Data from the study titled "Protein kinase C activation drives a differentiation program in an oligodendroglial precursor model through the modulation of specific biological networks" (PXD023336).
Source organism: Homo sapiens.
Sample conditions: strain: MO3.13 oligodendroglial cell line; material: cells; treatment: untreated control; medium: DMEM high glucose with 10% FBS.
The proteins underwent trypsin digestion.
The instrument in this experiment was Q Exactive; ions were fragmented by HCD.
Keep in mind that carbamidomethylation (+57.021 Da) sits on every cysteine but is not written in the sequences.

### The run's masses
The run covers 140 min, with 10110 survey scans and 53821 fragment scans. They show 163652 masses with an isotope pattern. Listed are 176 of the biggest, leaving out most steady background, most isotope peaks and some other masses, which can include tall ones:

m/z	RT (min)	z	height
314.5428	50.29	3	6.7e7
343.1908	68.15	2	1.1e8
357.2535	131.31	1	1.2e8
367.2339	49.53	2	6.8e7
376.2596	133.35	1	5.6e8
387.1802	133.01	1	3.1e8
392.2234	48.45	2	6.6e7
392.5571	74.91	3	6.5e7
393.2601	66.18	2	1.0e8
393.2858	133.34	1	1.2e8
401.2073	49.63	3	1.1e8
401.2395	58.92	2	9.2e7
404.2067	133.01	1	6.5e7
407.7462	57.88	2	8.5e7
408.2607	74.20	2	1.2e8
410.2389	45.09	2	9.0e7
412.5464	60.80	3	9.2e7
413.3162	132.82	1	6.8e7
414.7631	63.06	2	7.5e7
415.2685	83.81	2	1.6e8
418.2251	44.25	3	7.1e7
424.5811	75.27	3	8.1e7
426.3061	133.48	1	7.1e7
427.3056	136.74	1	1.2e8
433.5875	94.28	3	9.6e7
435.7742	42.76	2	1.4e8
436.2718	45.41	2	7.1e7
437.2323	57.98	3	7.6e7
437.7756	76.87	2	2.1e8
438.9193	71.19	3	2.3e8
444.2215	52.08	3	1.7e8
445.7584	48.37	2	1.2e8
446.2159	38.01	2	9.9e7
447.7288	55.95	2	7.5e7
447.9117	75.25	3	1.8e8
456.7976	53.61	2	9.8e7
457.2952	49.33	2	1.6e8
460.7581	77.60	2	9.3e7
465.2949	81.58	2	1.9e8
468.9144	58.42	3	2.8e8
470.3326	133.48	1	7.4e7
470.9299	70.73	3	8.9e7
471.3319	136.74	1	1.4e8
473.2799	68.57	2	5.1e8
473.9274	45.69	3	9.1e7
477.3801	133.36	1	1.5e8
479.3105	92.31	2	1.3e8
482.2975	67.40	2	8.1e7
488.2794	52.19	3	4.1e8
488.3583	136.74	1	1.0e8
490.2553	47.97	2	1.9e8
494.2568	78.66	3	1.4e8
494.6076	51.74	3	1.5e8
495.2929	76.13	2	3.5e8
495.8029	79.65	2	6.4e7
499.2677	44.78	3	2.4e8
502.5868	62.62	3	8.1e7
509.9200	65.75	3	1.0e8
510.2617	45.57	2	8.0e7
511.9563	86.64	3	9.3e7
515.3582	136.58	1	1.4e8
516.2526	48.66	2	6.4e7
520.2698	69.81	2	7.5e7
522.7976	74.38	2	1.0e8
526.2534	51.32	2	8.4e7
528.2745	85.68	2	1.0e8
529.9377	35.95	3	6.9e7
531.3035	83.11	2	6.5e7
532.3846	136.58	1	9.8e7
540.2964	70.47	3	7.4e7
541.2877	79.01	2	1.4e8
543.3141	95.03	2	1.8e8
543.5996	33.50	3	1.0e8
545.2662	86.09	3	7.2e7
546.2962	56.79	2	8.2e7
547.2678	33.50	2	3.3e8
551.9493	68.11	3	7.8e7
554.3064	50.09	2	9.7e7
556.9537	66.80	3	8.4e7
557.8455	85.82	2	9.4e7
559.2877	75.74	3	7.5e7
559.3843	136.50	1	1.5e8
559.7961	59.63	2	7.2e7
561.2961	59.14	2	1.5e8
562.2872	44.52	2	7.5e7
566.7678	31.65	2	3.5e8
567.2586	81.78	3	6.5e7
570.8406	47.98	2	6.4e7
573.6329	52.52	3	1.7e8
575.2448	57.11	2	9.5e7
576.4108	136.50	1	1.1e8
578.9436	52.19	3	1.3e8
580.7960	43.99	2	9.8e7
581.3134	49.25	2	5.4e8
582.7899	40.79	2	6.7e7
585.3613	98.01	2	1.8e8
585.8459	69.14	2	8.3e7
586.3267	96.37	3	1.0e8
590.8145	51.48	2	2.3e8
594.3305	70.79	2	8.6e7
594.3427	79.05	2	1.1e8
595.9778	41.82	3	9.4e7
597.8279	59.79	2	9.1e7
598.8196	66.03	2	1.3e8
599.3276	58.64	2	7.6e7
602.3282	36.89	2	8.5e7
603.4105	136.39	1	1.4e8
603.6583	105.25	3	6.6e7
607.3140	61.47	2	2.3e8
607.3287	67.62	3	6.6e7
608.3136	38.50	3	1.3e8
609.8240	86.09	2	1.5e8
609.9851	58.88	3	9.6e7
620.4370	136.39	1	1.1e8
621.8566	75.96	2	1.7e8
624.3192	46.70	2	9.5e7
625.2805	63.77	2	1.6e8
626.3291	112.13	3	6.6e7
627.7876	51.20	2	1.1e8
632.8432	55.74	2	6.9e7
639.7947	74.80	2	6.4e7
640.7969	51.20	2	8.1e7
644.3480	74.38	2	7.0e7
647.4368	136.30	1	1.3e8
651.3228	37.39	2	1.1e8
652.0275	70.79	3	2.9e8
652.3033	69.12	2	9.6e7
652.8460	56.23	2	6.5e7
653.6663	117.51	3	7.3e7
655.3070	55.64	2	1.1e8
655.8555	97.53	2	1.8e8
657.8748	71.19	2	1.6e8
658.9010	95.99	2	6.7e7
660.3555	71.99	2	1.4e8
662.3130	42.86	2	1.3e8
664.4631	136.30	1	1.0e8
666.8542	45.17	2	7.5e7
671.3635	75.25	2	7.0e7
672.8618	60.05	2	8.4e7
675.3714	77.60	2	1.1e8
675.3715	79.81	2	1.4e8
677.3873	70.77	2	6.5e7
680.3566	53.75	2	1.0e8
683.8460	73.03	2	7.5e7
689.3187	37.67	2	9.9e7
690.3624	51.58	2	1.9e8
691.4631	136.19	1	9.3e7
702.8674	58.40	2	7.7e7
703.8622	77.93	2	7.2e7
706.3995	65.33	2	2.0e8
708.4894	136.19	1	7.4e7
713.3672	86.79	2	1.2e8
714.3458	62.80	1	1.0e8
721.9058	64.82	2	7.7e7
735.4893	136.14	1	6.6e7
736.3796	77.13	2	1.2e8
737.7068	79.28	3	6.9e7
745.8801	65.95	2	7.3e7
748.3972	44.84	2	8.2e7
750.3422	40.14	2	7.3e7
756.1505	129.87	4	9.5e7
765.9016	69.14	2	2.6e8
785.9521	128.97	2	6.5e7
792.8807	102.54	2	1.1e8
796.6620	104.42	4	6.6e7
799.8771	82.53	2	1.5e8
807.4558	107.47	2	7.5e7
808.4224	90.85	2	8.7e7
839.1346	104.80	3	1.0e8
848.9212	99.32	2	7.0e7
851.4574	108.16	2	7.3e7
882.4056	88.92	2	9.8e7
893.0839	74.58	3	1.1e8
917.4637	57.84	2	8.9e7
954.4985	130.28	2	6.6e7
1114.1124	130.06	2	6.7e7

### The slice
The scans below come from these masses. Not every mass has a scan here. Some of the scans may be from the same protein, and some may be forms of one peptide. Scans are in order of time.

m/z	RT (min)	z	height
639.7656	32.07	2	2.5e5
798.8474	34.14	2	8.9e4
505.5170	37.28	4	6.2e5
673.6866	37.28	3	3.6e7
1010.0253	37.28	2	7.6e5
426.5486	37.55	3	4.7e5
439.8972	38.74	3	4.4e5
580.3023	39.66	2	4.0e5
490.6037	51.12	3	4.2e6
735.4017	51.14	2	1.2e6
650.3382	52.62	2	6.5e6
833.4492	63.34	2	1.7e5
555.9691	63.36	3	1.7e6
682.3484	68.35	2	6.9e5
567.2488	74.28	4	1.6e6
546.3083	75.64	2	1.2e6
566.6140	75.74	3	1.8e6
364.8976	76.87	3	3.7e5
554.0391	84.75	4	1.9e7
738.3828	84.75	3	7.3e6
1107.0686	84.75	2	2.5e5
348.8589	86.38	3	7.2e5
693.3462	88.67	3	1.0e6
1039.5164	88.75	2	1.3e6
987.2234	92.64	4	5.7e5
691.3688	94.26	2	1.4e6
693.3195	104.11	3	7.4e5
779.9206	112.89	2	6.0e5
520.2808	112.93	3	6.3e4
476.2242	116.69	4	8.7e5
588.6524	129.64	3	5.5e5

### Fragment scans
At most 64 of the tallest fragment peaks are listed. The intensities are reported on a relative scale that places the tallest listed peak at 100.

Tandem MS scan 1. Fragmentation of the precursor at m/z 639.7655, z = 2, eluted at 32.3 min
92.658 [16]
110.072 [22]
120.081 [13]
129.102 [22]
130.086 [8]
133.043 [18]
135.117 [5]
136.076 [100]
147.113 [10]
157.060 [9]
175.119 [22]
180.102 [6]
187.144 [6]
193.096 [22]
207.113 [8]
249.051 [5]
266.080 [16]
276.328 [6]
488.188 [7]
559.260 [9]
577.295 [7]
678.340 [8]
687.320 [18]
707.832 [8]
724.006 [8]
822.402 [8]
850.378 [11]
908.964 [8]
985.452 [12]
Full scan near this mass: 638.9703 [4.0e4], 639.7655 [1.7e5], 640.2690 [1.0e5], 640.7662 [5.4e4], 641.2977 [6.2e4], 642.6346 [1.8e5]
Matched peaks:
mz,ion
266.080,y2
559.260,b5
687.320,b6
850.378,b7
133.043,imm. C(cam)
136.076,imm. Y
Ranked matches:
1) RVDGMQYYCS	probable, 90%
Protein: Putative E3 ubiquitin-protein ligase UBR7 (UBR7, Q8N806)

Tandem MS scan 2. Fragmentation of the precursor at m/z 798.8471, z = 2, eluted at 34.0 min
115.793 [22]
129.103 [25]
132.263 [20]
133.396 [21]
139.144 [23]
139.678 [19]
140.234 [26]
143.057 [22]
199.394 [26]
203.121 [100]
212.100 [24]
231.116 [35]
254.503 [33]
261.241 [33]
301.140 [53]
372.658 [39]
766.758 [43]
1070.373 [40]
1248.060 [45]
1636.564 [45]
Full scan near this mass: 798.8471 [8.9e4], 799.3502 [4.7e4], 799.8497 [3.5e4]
Matched peaks:
mz,ion
129.103,y1-18
Ranked matches:
1) KVEGDCQEM(ox)DLEK	uncertain, 60%
Protein: P antigen family member 4 (PAGE4, O60829), if the peptide is right

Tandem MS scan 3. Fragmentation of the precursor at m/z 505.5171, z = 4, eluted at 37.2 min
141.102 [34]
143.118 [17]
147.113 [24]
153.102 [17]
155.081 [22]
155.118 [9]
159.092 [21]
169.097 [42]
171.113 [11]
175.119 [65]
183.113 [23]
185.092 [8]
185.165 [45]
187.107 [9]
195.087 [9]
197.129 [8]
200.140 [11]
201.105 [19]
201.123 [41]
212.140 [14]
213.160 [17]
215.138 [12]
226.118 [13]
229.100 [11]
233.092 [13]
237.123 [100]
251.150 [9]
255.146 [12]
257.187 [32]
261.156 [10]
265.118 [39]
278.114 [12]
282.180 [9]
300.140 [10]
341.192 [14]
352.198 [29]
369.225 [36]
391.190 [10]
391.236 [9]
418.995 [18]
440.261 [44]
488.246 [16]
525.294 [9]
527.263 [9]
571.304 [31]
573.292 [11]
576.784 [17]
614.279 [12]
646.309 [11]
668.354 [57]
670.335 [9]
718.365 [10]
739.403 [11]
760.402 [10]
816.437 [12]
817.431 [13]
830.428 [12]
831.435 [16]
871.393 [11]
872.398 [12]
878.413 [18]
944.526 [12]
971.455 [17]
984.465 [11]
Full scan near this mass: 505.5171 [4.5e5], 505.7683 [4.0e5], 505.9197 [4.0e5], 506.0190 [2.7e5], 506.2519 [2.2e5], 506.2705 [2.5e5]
Matched peaks:
mz,ion
175.119,y1
369.225,y3
440.261,y4
571.304,y5
668.354,y6
213.160,b2
255.146,y2-17
352.198,y3-17
185.165,a2
226.118,int. GPA
300.140,int. APM
Ranked matches:
1) IVAERPGTNSTGPAPMAPPR	probable, 90%
Protein: Transcription intermediary factor 1-beta (TRIM28, Q13263)

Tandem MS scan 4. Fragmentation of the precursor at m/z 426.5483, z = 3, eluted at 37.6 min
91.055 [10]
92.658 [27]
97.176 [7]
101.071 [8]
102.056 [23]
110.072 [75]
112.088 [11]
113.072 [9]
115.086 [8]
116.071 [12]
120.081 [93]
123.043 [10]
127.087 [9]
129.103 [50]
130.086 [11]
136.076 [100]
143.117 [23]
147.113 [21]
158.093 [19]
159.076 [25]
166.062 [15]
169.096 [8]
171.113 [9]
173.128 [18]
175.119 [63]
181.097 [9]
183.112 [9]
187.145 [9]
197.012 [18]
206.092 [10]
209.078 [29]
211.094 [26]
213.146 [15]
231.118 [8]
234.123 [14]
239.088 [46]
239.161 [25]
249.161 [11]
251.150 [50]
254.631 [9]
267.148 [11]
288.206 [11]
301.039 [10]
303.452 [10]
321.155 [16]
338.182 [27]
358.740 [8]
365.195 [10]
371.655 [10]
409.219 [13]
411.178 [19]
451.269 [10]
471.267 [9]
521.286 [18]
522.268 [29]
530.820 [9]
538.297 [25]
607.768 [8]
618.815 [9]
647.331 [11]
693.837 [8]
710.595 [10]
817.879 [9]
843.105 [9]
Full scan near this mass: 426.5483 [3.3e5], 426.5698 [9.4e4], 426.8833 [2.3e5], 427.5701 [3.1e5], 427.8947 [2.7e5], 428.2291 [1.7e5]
Matched peaks:
mz,ion
175.119,y1
338.182,y2
451.269,y3
538.297,y4
251.150,b2
411.178,b3
206.092,b3(2+)
158.093,y1-17
321.155,y2-17
102.056,imm. E
110.072,imm. H
112.088,imm. R-17
136.076,imm. Y
Ranked matches:
1) LHCLSESIYR	secure, 99%
Protein: 43 kDa receptor-associated protein of the synapse (RAPSN, Q13702)

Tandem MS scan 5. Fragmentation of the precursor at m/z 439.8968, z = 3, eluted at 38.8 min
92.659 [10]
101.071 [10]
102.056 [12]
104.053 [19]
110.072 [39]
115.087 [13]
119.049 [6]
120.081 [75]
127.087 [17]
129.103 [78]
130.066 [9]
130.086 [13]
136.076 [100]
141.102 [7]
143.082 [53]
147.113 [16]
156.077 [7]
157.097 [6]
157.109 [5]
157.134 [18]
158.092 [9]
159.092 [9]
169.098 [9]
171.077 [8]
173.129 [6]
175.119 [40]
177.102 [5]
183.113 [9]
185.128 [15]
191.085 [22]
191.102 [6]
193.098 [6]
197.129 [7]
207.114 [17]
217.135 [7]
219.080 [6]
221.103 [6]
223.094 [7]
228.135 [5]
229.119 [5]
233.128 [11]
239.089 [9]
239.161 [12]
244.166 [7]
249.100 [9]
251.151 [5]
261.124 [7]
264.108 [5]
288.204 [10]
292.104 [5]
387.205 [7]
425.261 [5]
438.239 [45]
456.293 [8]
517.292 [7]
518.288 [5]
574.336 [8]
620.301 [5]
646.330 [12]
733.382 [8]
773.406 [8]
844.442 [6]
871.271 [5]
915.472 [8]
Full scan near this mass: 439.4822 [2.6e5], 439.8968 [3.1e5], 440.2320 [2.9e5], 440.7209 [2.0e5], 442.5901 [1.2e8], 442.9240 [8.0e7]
Matched peaks:
mz,ion
175.119,y1
288.204,y2
425.261,y3
773.406,y6
387.205,y6(2+)
844.442,y7
915.472,y8
219.080,b2
157.109,y1-18
158.092,y1-17
191.085,a2
101.071,imm. Q
104.053,imm. M
110.072,imm. H
136.076,imm. Y
Ranked matches:
1) SMIAAAGYQHIR	secure, 99%
Protein: Target of rapamycin complex subunit LST8 (MLST8, Q9BVC4)

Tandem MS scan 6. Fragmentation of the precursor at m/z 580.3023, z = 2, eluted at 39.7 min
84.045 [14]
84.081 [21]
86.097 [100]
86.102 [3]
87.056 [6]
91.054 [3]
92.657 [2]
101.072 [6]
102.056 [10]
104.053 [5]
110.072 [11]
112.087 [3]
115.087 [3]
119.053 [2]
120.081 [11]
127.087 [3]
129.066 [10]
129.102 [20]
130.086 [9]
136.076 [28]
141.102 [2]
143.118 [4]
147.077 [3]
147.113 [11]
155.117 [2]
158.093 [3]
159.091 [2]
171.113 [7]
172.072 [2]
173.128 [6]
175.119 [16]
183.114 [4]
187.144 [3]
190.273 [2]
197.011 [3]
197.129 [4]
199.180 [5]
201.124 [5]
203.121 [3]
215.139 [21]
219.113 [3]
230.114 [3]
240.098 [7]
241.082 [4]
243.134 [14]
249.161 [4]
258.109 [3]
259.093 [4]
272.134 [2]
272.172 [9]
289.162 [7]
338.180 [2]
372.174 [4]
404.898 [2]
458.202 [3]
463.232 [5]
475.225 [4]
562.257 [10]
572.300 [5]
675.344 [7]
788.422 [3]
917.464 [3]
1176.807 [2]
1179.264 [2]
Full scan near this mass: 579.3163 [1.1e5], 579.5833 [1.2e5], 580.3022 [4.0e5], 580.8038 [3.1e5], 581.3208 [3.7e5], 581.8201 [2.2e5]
Matched peaks:
mz,ion
175.119,y1
289.162,y2
475.225,y4
562.257,y5
675.344,y6
338.180,y6(2+)
788.422,y7
917.464,y8
243.134,b2
372.174,b3
158.093,y1-17
272.134,y2-17
458.202,y4-17
215.139,a2
173.128,int. LS-28
183.114,int. LS-18
201.124,int. LS
241.082,int. EE-18
259.093,int. EE
84.045,imm. E-18
86.097,imm. L/I
87.056,imm. N
102.056,imm. E
112.087,imm. R-17
Ranked matches:
1) IEELLSGENR	secure, 99%
Protein: Probable ATP-dependent RNA helicase DDX56 (DDX56, Q9NY93)

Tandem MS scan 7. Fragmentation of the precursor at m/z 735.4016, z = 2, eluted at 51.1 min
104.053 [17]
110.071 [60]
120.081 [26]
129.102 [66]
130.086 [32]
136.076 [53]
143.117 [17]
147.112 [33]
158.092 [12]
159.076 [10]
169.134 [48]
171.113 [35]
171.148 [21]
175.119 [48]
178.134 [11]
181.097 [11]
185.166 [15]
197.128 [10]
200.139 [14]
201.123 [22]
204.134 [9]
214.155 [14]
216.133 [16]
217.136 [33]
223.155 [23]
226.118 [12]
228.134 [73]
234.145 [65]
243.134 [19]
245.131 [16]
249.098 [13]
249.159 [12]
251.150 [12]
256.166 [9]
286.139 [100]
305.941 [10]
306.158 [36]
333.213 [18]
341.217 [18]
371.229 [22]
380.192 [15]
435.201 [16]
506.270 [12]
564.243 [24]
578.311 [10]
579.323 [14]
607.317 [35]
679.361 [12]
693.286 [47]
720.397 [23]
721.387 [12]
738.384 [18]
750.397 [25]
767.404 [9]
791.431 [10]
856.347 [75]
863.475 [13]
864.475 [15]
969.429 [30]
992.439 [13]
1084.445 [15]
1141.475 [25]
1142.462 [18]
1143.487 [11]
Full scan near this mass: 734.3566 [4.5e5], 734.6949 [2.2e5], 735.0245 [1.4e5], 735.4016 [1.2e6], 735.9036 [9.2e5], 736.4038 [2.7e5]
Matched peaks:
mz,ion
147.112,y1
234.145,y2
333.213,y3
578.311,y6
679.361,y7
750.397,y8
863.475,y9
228.134,b2
341.217,b3
607.317,b5
720.397,b6
791.431,b7
129.102,y1-18
130.086,y1-17
216.133,y2-18
200.139,a2
579.323,a5
380.192,int. LEH
110.071,imm. H
Ranked matches:
1) LNLEHIATSSAVSK	secure, 99%
Protein: Vacuolar protein sorting-associated protein 35 (VPS35, Q96QK1)

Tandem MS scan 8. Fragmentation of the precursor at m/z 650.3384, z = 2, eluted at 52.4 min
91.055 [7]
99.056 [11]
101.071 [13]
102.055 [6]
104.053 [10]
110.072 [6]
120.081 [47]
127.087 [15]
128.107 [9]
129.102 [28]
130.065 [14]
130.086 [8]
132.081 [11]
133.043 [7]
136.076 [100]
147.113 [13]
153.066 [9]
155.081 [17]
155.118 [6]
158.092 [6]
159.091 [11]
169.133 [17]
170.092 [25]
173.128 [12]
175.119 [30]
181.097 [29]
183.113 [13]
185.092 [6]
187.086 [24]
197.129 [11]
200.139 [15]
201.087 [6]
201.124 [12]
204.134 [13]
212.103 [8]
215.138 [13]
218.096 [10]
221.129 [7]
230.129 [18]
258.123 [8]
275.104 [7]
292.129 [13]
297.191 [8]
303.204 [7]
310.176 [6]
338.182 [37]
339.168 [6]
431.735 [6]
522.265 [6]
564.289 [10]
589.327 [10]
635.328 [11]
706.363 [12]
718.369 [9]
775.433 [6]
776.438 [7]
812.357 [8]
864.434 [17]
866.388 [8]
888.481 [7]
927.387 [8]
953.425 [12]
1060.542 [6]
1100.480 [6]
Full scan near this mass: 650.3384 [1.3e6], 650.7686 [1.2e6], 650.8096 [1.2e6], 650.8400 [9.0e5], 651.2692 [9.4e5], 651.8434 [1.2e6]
Matched peaks:
mz,ion
147.113,y1
204.134,y2
303.204,y3
589.327,y6
718.369,y7
888.481,y9
258.123,b2
129.102,y1-18
130.086,y1-17
564.289,b6-18
230.129,a2
101.071,imm. Q
102.055,imm. E
159.091,imm. W
Ranked matches:
1) AWGPGLETGQVGK	probable, 90%
Protein: Filamin-C (FLNC, Q14315)

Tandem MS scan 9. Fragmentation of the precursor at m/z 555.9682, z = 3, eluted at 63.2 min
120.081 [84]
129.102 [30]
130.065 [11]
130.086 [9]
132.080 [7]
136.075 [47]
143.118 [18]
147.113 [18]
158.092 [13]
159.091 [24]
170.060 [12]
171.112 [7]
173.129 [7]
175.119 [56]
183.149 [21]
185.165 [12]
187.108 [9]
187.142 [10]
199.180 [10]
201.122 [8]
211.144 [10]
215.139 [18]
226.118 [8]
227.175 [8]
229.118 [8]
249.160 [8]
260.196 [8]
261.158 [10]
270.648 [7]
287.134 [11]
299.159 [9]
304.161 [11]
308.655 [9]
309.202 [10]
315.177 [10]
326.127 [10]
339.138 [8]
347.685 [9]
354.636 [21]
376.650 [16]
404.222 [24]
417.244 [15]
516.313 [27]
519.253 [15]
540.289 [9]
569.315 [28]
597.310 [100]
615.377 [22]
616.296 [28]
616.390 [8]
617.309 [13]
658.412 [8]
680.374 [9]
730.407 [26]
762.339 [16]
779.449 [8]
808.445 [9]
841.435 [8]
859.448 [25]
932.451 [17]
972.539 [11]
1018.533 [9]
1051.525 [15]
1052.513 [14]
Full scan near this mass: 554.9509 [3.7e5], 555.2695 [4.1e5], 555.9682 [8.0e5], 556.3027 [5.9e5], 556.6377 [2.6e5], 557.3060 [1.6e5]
Matched peaks:
mz,ion
175.119,y1
304.161,y5(2+)
347.685,y6(2+)
404.222,y7(2+)
187.108,b2
859.448,b8
972.539,b9
158.092,y1-17
519.253,y4-17
841.435,b8-18
120.081,imm. F
Ranked matches:
1) VSLM(ox)GLEILSAFVDR	probable, 90%
Protein: Isoform 3 of CLIP-associating protein 2 (CLASP2, O75122-3)

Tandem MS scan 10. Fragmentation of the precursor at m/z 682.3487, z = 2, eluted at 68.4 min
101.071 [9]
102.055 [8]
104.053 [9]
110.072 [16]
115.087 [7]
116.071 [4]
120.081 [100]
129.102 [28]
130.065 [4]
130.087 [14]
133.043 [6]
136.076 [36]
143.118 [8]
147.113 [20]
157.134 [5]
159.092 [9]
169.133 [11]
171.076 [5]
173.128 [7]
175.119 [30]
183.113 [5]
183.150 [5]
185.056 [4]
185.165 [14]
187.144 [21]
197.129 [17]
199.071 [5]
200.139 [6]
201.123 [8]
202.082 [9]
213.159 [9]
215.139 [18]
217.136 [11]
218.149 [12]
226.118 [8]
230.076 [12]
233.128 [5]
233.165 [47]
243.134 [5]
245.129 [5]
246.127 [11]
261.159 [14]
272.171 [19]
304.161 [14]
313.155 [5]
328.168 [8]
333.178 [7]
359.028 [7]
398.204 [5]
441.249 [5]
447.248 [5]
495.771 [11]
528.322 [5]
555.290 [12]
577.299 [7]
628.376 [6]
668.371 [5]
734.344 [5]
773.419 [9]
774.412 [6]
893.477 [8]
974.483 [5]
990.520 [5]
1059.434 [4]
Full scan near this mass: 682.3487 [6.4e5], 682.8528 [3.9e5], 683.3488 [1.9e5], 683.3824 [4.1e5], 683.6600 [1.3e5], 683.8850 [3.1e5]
Matched peaks:
mz,ion
147.113,y1
218.149,y2
333.178,y3
577.299,y5
773.419,y7
974.483,y9
261.159,b2
129.102,y1-18
130.087,y1-17
200.139,y2-18
201.123,y2-17
233.165,a2
328.168,int. PVM
398.204,int. SNPV
441.249,int. PVMI
102.055,imm. E
104.053,imm. M
120.081,imm. F
Ranked matches:
1) FLESNPVMIDAK	secure, 99%
Protein: DNA (cytosine-5)-methyltransferase 3A (DNMT3A, Q9Y6K1)

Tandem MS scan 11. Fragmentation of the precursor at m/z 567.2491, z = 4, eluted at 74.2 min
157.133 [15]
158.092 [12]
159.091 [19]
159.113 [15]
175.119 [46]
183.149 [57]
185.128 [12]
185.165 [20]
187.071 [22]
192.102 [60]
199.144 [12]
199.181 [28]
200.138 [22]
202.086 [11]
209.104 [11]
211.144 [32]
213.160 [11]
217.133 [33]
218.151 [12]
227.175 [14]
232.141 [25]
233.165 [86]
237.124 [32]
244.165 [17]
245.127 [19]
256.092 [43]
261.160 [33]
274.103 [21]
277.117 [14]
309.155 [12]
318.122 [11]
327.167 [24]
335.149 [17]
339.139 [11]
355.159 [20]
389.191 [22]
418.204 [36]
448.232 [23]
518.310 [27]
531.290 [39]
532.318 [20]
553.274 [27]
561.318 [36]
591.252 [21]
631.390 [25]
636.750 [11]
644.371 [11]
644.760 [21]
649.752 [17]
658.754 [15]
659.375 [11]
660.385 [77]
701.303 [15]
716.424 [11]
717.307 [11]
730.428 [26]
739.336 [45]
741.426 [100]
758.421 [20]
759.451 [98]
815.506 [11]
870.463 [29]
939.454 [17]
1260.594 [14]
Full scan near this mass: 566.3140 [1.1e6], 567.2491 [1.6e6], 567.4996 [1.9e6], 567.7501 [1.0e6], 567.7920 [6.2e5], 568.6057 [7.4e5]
Matched peaks:
mz,ion
591.252,y5
717.307,y13(2+)
237.124,a2
Ranked matches:
1) YTPSGQAGAAASESLFVSNHAY with a calcium ion in place of two protons (+37.947 Da); the site is not settled	uncertain, 40%
Protein: Fructose-bisphosphate aldolase A (ALDOA, P04075), if the peptide is right

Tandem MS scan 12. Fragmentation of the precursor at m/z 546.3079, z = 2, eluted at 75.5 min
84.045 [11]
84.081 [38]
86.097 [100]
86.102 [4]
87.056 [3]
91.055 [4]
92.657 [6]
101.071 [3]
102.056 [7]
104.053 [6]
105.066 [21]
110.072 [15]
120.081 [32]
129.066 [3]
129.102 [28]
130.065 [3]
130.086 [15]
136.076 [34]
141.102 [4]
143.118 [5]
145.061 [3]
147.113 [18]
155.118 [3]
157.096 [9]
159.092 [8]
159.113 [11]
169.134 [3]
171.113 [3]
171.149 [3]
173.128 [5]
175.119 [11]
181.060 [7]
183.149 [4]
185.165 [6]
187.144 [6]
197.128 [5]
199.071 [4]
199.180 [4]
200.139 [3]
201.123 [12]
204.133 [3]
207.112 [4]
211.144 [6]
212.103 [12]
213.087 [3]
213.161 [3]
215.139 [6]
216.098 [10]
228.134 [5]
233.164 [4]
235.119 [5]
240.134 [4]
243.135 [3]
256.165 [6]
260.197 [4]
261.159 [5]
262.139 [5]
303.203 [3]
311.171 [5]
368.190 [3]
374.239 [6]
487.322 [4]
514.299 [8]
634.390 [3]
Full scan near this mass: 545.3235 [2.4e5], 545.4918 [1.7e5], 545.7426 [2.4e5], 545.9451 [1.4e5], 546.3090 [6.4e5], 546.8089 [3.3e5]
Matched peaks:
mz,ion
147.113,y1
260.197,y2
374.239,y3
487.322,y4
634.390,y5
216.098,b2
129.102,y1-18
130.086,y1-17
199.071,b2-17
84.045,imm. E-18
84.081,imm. K-17
86.097,imm. L/I
87.056,imm. N
101.071,imm. Q
102.056,imm. E
120.081,imm. F
Ranked matches:
1) SQEIFLNLK	secure, 99%
Protein: Kinetochore protein Nuf2 (NUF2, Q9BZD4)

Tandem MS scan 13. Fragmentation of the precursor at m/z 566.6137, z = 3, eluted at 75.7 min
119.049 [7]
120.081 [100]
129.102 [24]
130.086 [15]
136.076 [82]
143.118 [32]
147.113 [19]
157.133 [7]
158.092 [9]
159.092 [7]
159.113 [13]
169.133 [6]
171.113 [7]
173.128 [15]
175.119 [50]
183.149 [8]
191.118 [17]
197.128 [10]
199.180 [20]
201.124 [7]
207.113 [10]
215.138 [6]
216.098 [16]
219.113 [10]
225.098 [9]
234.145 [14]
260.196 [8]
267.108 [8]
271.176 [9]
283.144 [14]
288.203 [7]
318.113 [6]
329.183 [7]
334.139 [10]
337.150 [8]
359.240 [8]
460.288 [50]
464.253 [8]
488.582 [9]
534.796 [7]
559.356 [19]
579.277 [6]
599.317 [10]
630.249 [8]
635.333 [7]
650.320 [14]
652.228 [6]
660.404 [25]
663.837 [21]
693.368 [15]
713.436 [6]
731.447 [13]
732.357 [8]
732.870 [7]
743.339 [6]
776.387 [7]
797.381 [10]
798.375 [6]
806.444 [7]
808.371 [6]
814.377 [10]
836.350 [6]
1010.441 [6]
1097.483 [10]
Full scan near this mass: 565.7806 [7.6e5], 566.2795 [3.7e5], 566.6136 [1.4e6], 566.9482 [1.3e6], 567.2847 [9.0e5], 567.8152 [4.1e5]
Matched peaks: nothing assigned
Ranked matches: none found

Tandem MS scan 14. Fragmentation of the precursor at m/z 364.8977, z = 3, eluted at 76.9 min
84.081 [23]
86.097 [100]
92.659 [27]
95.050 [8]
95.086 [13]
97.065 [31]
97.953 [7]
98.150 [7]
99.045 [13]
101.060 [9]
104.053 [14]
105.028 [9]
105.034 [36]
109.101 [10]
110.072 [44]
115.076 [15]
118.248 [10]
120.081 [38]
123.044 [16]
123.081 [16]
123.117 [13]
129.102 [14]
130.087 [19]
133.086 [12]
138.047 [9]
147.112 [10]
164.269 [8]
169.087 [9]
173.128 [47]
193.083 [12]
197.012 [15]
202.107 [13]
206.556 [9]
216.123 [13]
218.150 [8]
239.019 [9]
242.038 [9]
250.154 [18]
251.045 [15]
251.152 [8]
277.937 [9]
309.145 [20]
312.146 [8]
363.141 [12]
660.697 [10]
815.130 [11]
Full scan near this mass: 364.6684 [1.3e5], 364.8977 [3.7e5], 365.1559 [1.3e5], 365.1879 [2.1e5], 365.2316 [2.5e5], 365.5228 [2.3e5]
Matched peaks:
mz,ion
147.112,y1
129.102,b2(2+)
130.087,y1-17
84.081,imm. K-17
86.097,imm. L/I
Ranked matches:
1) KKVSYVQLK	favoured, 80%
Protein: Desmoplakin (DSP, P15924), if the peptide is right

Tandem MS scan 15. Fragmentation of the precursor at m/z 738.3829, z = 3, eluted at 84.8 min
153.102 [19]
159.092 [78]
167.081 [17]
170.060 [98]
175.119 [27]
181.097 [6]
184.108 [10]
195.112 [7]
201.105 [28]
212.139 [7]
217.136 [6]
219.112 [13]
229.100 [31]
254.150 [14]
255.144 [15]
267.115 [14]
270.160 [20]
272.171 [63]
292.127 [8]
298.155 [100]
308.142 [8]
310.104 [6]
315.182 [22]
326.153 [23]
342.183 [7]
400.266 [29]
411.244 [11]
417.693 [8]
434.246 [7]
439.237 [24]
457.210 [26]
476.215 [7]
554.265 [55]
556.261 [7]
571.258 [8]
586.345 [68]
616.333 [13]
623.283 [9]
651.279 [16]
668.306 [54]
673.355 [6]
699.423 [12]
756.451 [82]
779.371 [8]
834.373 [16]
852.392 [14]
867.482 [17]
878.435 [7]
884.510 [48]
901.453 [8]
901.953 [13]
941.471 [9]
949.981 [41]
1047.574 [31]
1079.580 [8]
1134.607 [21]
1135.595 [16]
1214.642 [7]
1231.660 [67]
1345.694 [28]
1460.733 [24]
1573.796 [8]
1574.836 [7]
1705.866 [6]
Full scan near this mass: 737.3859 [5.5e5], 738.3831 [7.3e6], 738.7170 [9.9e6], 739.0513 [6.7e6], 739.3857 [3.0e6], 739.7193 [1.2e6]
Matched peaks:
mz,ion
175.119,y1
272.171,y2
400.266,y3
586.345,y4
699.423,y5
756.451,y6
884.510,y7
1047.574,y8
1134.607,y9
1231.660,y10
616.333,y10(2+)
1345.694,y11
673.355,y11(2+)
1460.733,y12
1573.796,y13
901.453,y15(2+)
949.981,y16(2+)
315.182,b2
255.144,b4(2+)
867.482,y7-17
434.246,y7-17(2+)
1214.642,y10-17
941.471,y16-17(2+)
298.155,b2-17
195.112,int. PP
201.105,int. PM-28
229.100,int. PM
292.127,int. YQ
326.153,int. PPM
342.183,int. PMI
439.237,int. PPMI
457.210,int. PMID
476.215,int. PSYQ
554.265,int. PPMID
571.258,int. PMIDN
668.306,int. PPMIDN
159.092,imm. W
901.953,y15(2+) M+1
Ranked matches:
1) WKPPMIDNPSYQGIWKPR	secure, 99%
Protein: Calnexin (CANX, P27824)

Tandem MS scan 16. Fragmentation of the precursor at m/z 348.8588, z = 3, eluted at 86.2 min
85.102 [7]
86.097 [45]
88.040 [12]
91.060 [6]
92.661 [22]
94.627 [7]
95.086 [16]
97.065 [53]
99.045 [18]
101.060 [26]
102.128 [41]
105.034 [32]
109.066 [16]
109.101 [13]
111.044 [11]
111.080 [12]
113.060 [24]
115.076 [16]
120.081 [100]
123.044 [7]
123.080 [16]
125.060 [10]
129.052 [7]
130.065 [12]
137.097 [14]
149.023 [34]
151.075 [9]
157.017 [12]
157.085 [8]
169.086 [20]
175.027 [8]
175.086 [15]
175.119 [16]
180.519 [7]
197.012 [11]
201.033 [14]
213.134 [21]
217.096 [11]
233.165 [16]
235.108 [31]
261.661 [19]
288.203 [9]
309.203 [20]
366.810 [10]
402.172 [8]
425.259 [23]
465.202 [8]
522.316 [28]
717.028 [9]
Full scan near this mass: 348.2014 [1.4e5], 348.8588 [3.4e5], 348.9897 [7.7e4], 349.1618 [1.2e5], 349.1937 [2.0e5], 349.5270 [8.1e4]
Matched peaks:
mz,ion
175.119,y1
288.203,y2
425.259,y3
213.134,y3(2+)
522.316,y4
261.661,y4(2+)
88.040,a1
235.108,a2
86.097,imm. L/I
120.081,imm. F
Ranked matches:
1) DFLFPHLR	probable, 95%
Protein: Rab3 GTPase-activating protein non-catalytic subunit (RAB3GAP2, Q9H2M9)

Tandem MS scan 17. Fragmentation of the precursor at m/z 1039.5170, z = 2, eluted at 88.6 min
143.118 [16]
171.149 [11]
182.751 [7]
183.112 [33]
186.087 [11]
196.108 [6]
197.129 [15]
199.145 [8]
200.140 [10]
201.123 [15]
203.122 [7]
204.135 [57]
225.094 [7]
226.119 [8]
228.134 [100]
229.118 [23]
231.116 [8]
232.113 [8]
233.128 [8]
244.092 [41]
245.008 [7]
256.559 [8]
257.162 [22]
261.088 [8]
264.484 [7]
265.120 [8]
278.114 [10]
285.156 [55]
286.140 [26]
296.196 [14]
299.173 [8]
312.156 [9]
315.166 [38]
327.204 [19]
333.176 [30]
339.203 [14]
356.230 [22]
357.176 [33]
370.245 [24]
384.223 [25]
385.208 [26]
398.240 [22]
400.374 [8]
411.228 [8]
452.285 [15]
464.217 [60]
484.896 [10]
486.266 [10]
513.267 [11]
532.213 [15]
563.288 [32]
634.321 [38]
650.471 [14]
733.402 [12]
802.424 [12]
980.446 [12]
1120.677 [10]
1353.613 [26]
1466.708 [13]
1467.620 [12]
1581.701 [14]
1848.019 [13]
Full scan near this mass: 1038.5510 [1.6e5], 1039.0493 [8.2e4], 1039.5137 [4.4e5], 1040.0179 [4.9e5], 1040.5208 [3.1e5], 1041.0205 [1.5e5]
Matched peaks:
mz,ion
204.135,y2
333.176,y3
464.217,y4
563.288,y5
634.321,y6
980.446,y9
1353.613,y13
1466.708,y14
228.134,b3
327.204,b4
384.223,b5
315.166,y3-18
200.140,a3
356.230,a5
171.149,int. VV-28
199.145,int. VV
201.123,int. ID-28
203.122,int. VM-28
229.118,int. ID
231.116,int. VM
261.088,int. ME
286.140,int. GID
385.208,int. VGID
Ranked matches:
1) GAVVGIDLGTTNSCVAVMEGK	secure, 99%
Protein: Stress-70 protein, mitochondrial (HSPA9, P38646)

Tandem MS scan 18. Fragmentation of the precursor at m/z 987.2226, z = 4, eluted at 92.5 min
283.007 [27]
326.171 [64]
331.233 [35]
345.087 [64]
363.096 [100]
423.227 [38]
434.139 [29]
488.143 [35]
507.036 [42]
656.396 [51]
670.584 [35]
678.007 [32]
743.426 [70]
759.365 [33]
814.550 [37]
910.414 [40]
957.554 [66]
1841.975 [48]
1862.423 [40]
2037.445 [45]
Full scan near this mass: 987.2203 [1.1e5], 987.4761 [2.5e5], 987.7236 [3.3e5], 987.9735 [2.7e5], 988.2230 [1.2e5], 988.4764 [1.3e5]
Matched peaks:
mz,ion
331.233,y3
656.396,y6
743.426,y7
957.554,y9
1841.975,y17
363.096,b3
434.139,b4
345.087,b3-18
326.171,int. PLD
Ranked matches:
1) CSDAAGYPHATHDLEGPPLDAYSIQGQHTISPLDLAK	uncertain, 60%
Protein: Poly(rC)-binding protein 1 (PCBP1, Q15365), if the peptide is right

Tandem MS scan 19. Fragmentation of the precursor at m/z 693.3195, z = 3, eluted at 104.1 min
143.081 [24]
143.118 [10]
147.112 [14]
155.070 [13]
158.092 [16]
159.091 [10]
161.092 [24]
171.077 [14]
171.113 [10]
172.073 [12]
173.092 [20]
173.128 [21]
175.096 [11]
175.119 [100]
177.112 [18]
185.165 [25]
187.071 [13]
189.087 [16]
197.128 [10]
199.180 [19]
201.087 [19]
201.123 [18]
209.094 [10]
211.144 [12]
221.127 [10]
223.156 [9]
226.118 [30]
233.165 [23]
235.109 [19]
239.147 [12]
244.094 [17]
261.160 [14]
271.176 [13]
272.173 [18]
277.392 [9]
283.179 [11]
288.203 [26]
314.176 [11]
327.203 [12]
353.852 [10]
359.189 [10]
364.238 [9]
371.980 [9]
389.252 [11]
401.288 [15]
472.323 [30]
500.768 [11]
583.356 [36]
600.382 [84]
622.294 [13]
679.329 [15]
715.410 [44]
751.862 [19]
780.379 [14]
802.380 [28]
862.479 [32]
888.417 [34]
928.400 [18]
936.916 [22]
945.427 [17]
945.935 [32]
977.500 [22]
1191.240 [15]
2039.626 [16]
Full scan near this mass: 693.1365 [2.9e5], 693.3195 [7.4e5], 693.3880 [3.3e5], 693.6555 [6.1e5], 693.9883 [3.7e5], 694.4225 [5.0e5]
Matched peaks:
mz,ion
175.119,y1
288.203,y2
401.288,y3
472.323,y4
600.382,y5
715.410,y6
862.479,y7
977.500,y8
751.862,y13(2+)
802.380,y14(2+)
888.417,y16(2+)
945.427,y17(2+)
189.087,b2
158.092,y1-17
271.176,y2-17
583.356,y5-17
936.916,y17-17(2+)
171.077,b2-18
161.092,a2
143.118,int. LG-28
171.113,int. LG
172.073,int. NG
233.165,int. FL-28
244.094,int. DQ
261.160,int. FL
945.935,y17(2+) M+1
Ranked matches:
1) STNGDTFLGGEDFDQALLR with a sodium ion in place of a proton (+21.982 Da); the site is not settled	probable, 90%
Protein: Stress-70 protein, mitochondrial (HSPA9, P38646)

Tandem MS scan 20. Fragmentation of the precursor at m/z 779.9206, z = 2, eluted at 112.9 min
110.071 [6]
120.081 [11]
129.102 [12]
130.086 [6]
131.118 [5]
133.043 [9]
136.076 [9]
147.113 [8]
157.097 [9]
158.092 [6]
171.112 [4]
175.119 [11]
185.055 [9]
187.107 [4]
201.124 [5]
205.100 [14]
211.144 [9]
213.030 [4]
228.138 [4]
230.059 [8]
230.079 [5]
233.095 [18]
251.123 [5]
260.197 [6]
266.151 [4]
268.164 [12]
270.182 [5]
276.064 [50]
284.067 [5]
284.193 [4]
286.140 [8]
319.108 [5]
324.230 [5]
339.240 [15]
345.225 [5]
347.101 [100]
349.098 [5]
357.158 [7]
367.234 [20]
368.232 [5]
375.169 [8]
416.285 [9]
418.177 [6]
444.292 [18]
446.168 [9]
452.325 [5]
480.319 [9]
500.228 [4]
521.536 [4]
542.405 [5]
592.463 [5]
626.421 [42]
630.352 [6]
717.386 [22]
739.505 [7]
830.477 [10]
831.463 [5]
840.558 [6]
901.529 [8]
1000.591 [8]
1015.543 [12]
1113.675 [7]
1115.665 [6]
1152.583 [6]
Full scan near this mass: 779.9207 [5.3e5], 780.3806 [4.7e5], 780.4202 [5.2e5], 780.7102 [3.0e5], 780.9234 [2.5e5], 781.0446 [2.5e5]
Matched peaks:
mz,ion
147.113,y1
260.197,y2
416.285,y4
626.421,y6
739.505,y7
840.558,y8
1000.591,y9
1113.675,y10
276.064,b2
347.101,b3
446.168,b4
129.102,y1-18
130.086,y1-17
133.043,a1
319.108,a3
418.177,a4
157.097,int. GV
171.112,int. AV
211.144,int. LP
268.164,int. PLG
270.182,int. LGV
286.140,int. DAV
324.230,int. LPL
357.158,int. LCT-18
367.234,int. PLGV
375.169,int. LCT
480.319,int. PLGVL
Ranked matches:
1) CDAVLCTLPLGVLK	secure, 99%
Protein: Lysine-specific histone demethylase 1A (KDM1A, O60341)
Looks chimeric with: TMMACGGSIQTSVNALSADVLGR (3+, m/z 780.38): y1 175.119, b2 233.095, y3 345.225, y4 444.292, y6 630.352, y7 717.386, y8 830.477

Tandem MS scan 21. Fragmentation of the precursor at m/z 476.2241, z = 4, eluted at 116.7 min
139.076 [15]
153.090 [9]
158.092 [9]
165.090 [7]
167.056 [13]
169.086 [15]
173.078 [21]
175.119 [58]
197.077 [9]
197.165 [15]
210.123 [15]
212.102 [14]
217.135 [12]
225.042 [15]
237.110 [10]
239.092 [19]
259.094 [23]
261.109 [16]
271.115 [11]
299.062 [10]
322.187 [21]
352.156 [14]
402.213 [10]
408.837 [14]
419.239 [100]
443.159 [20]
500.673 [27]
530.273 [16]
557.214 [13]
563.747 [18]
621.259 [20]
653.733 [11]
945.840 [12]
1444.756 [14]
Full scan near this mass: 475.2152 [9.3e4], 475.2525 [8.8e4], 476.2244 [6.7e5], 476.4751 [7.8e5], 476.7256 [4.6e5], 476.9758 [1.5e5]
Matched peaks:
mz,ion
175.119,y1
322.187,y2
419.239,y3
210.123,y3(2+)
352.156,b6(2+)
563.747,b9(2+)
621.259,b10(2+)
158.092,y1-17
402.213,y3-17
530.273,y4-18
212.102,int. PN
Ranked matches:
1) KIPNPDFFEDLEPFR + a calcium ion in place of two protons (+37.947 Da) (site open)	uncertain, 40%
Protein: Calnexin (CANX, P27824), if the peptide is right

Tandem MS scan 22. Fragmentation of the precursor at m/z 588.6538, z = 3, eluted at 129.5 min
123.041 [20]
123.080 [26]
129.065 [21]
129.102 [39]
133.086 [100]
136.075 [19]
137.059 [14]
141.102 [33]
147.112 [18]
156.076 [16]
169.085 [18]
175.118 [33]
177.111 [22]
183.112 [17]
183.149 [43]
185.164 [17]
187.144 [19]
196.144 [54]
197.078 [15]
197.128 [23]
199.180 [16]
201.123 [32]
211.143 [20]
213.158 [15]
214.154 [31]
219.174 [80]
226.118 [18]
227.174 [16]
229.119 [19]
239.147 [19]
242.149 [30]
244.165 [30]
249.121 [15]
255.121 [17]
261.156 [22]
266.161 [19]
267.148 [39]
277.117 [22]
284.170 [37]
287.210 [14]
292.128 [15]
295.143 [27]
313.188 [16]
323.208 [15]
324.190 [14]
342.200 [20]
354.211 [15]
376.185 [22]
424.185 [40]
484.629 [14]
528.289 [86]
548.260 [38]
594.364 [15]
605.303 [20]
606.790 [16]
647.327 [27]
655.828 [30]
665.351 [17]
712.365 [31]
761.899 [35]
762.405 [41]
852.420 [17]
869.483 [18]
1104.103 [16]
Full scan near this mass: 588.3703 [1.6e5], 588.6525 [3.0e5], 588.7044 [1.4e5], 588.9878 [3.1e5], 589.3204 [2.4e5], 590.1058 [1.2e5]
Matched peaks:
mz,ion
175.118,y1
548.260,y4
647.327,y5
605.303,y10(2+)
655.828,y11(2+)
712.365,y12(2+)
761.899,y13(2+)
242.149,b2
323.208,b3-18
324.190,b3-17
594.364,b6-18
214.154,a2
762.405,y13(2+) M+1
Ranked matches:
1) QIVLTGILEQVVNCR and a sodium ion in place of a proton (+21.982 Da), position not fixed by the fragments	probable, 90%
Protein: Vacuolar protein sorting-associated protein 35 (VPS35, Q96QK1)

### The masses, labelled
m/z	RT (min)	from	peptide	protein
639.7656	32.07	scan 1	RVDGMQYYCS	UBR7
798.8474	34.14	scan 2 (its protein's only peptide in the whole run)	KVEGDCQEM(ox)DLEK (uncertain)	PAGE4, if the peptide is right (rests on one peptide)
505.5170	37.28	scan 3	IVAERPGTNSTGPAPMAPPR	TRIM28
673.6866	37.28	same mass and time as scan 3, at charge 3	IVAERPGTNSTGPAPMAPPR	TRIM28
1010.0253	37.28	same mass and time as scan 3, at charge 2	IVAERPGTNSTGPAPMAPPR	TRIM28
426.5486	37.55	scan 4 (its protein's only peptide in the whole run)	LHCLSESIYR	RAPSN (rests on one peptide)
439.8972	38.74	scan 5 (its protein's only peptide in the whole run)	SMIAAAGYQHIR	MLST8 (rests on one peptide)
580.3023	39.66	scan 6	IEELLSGENR	DDX56
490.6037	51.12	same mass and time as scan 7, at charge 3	LNLEHIATSSAVSK	VPS35
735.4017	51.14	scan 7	LNLEHIATSSAVSK	VPS35
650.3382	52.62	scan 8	AWGPGLETGQVGK	FLNC
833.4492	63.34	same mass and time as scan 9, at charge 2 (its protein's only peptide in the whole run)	VSLM(ox)GLEILSAFVDR	CLASP2 (rests on one peptide)
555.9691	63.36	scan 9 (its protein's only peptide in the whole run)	VSLM(ox)GLEILSAFVDR	CLASP2 (rests on one peptide)
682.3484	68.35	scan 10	FLESNPVMIDAK	DNMT3A
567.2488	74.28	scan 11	YTPSGQAGAAASESLFVSNHAY and a calcium ion in place of two protons (+37.947 Da), position not fixed by the fragments (only a guess)	ALDOA, if the peptide is right
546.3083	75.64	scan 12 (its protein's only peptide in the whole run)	SQEIFLNLK	NUF2 (rests on one peptide)
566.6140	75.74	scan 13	no label	-
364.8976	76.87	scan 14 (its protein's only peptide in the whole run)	KKVSYVQLK (uncertain)	DSP, if the peptide is right (rests on one peptide)
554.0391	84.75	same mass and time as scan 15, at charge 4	WKPPMIDNPSYQGIWKPR	CANX
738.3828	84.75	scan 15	WKPPMIDNPSYQGIWKPR	CANX
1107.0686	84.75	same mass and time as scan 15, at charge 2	WKPPMIDNPSYQGIWKPR	CANX
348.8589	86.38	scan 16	DFLFPHLR	RAB3GAP2
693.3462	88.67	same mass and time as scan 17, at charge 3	GAVVGIDLGTTNSCVAVMEGK	HSPA9
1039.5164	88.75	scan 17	GAVVGIDLGTTNSCVAVMEGK	HSPA9
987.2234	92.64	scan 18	CSDAAGYPHATHDLEGPPLDAYSIQGQHTISPLDLAK (uncertain)	PCBP1, if the peptide is right
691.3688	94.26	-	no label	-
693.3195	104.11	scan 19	STNGDTFLGGEDFDQALLR and a sodium ion in place of a proton (+21.982 Da), position not fixed by the fragments	HSPA9
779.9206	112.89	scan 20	CDAVLCTLPLGVLK	KDM1A
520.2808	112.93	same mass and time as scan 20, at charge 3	CDAVLCTLPLGVLK	KDM1A
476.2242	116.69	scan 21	KIPNPDFFEDLEPFR + a calcium ion in place of two protons (+37.947 Da) (site open) (only a guess)	CANX, if the peptide is right
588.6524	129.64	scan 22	QIVLTGILEQVVNCR, carrying a sodium ion in place of a proton (+21.982 Da) at an undetermined site	VPS35

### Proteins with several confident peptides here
- Scans 7 and 22: 2 peptides of Vacuolar protein sorting-associated protein 35 (VPS35, Q96QK1). These scans cover residues 240-254 and 383-396 of its 796 residues.
- Scans 17 and 19: 2 peptides of Stress-70 protein, mitochondrial (HSPA9, P38646). These scans cover residues 53-73 and 266-284 of its 679 residues.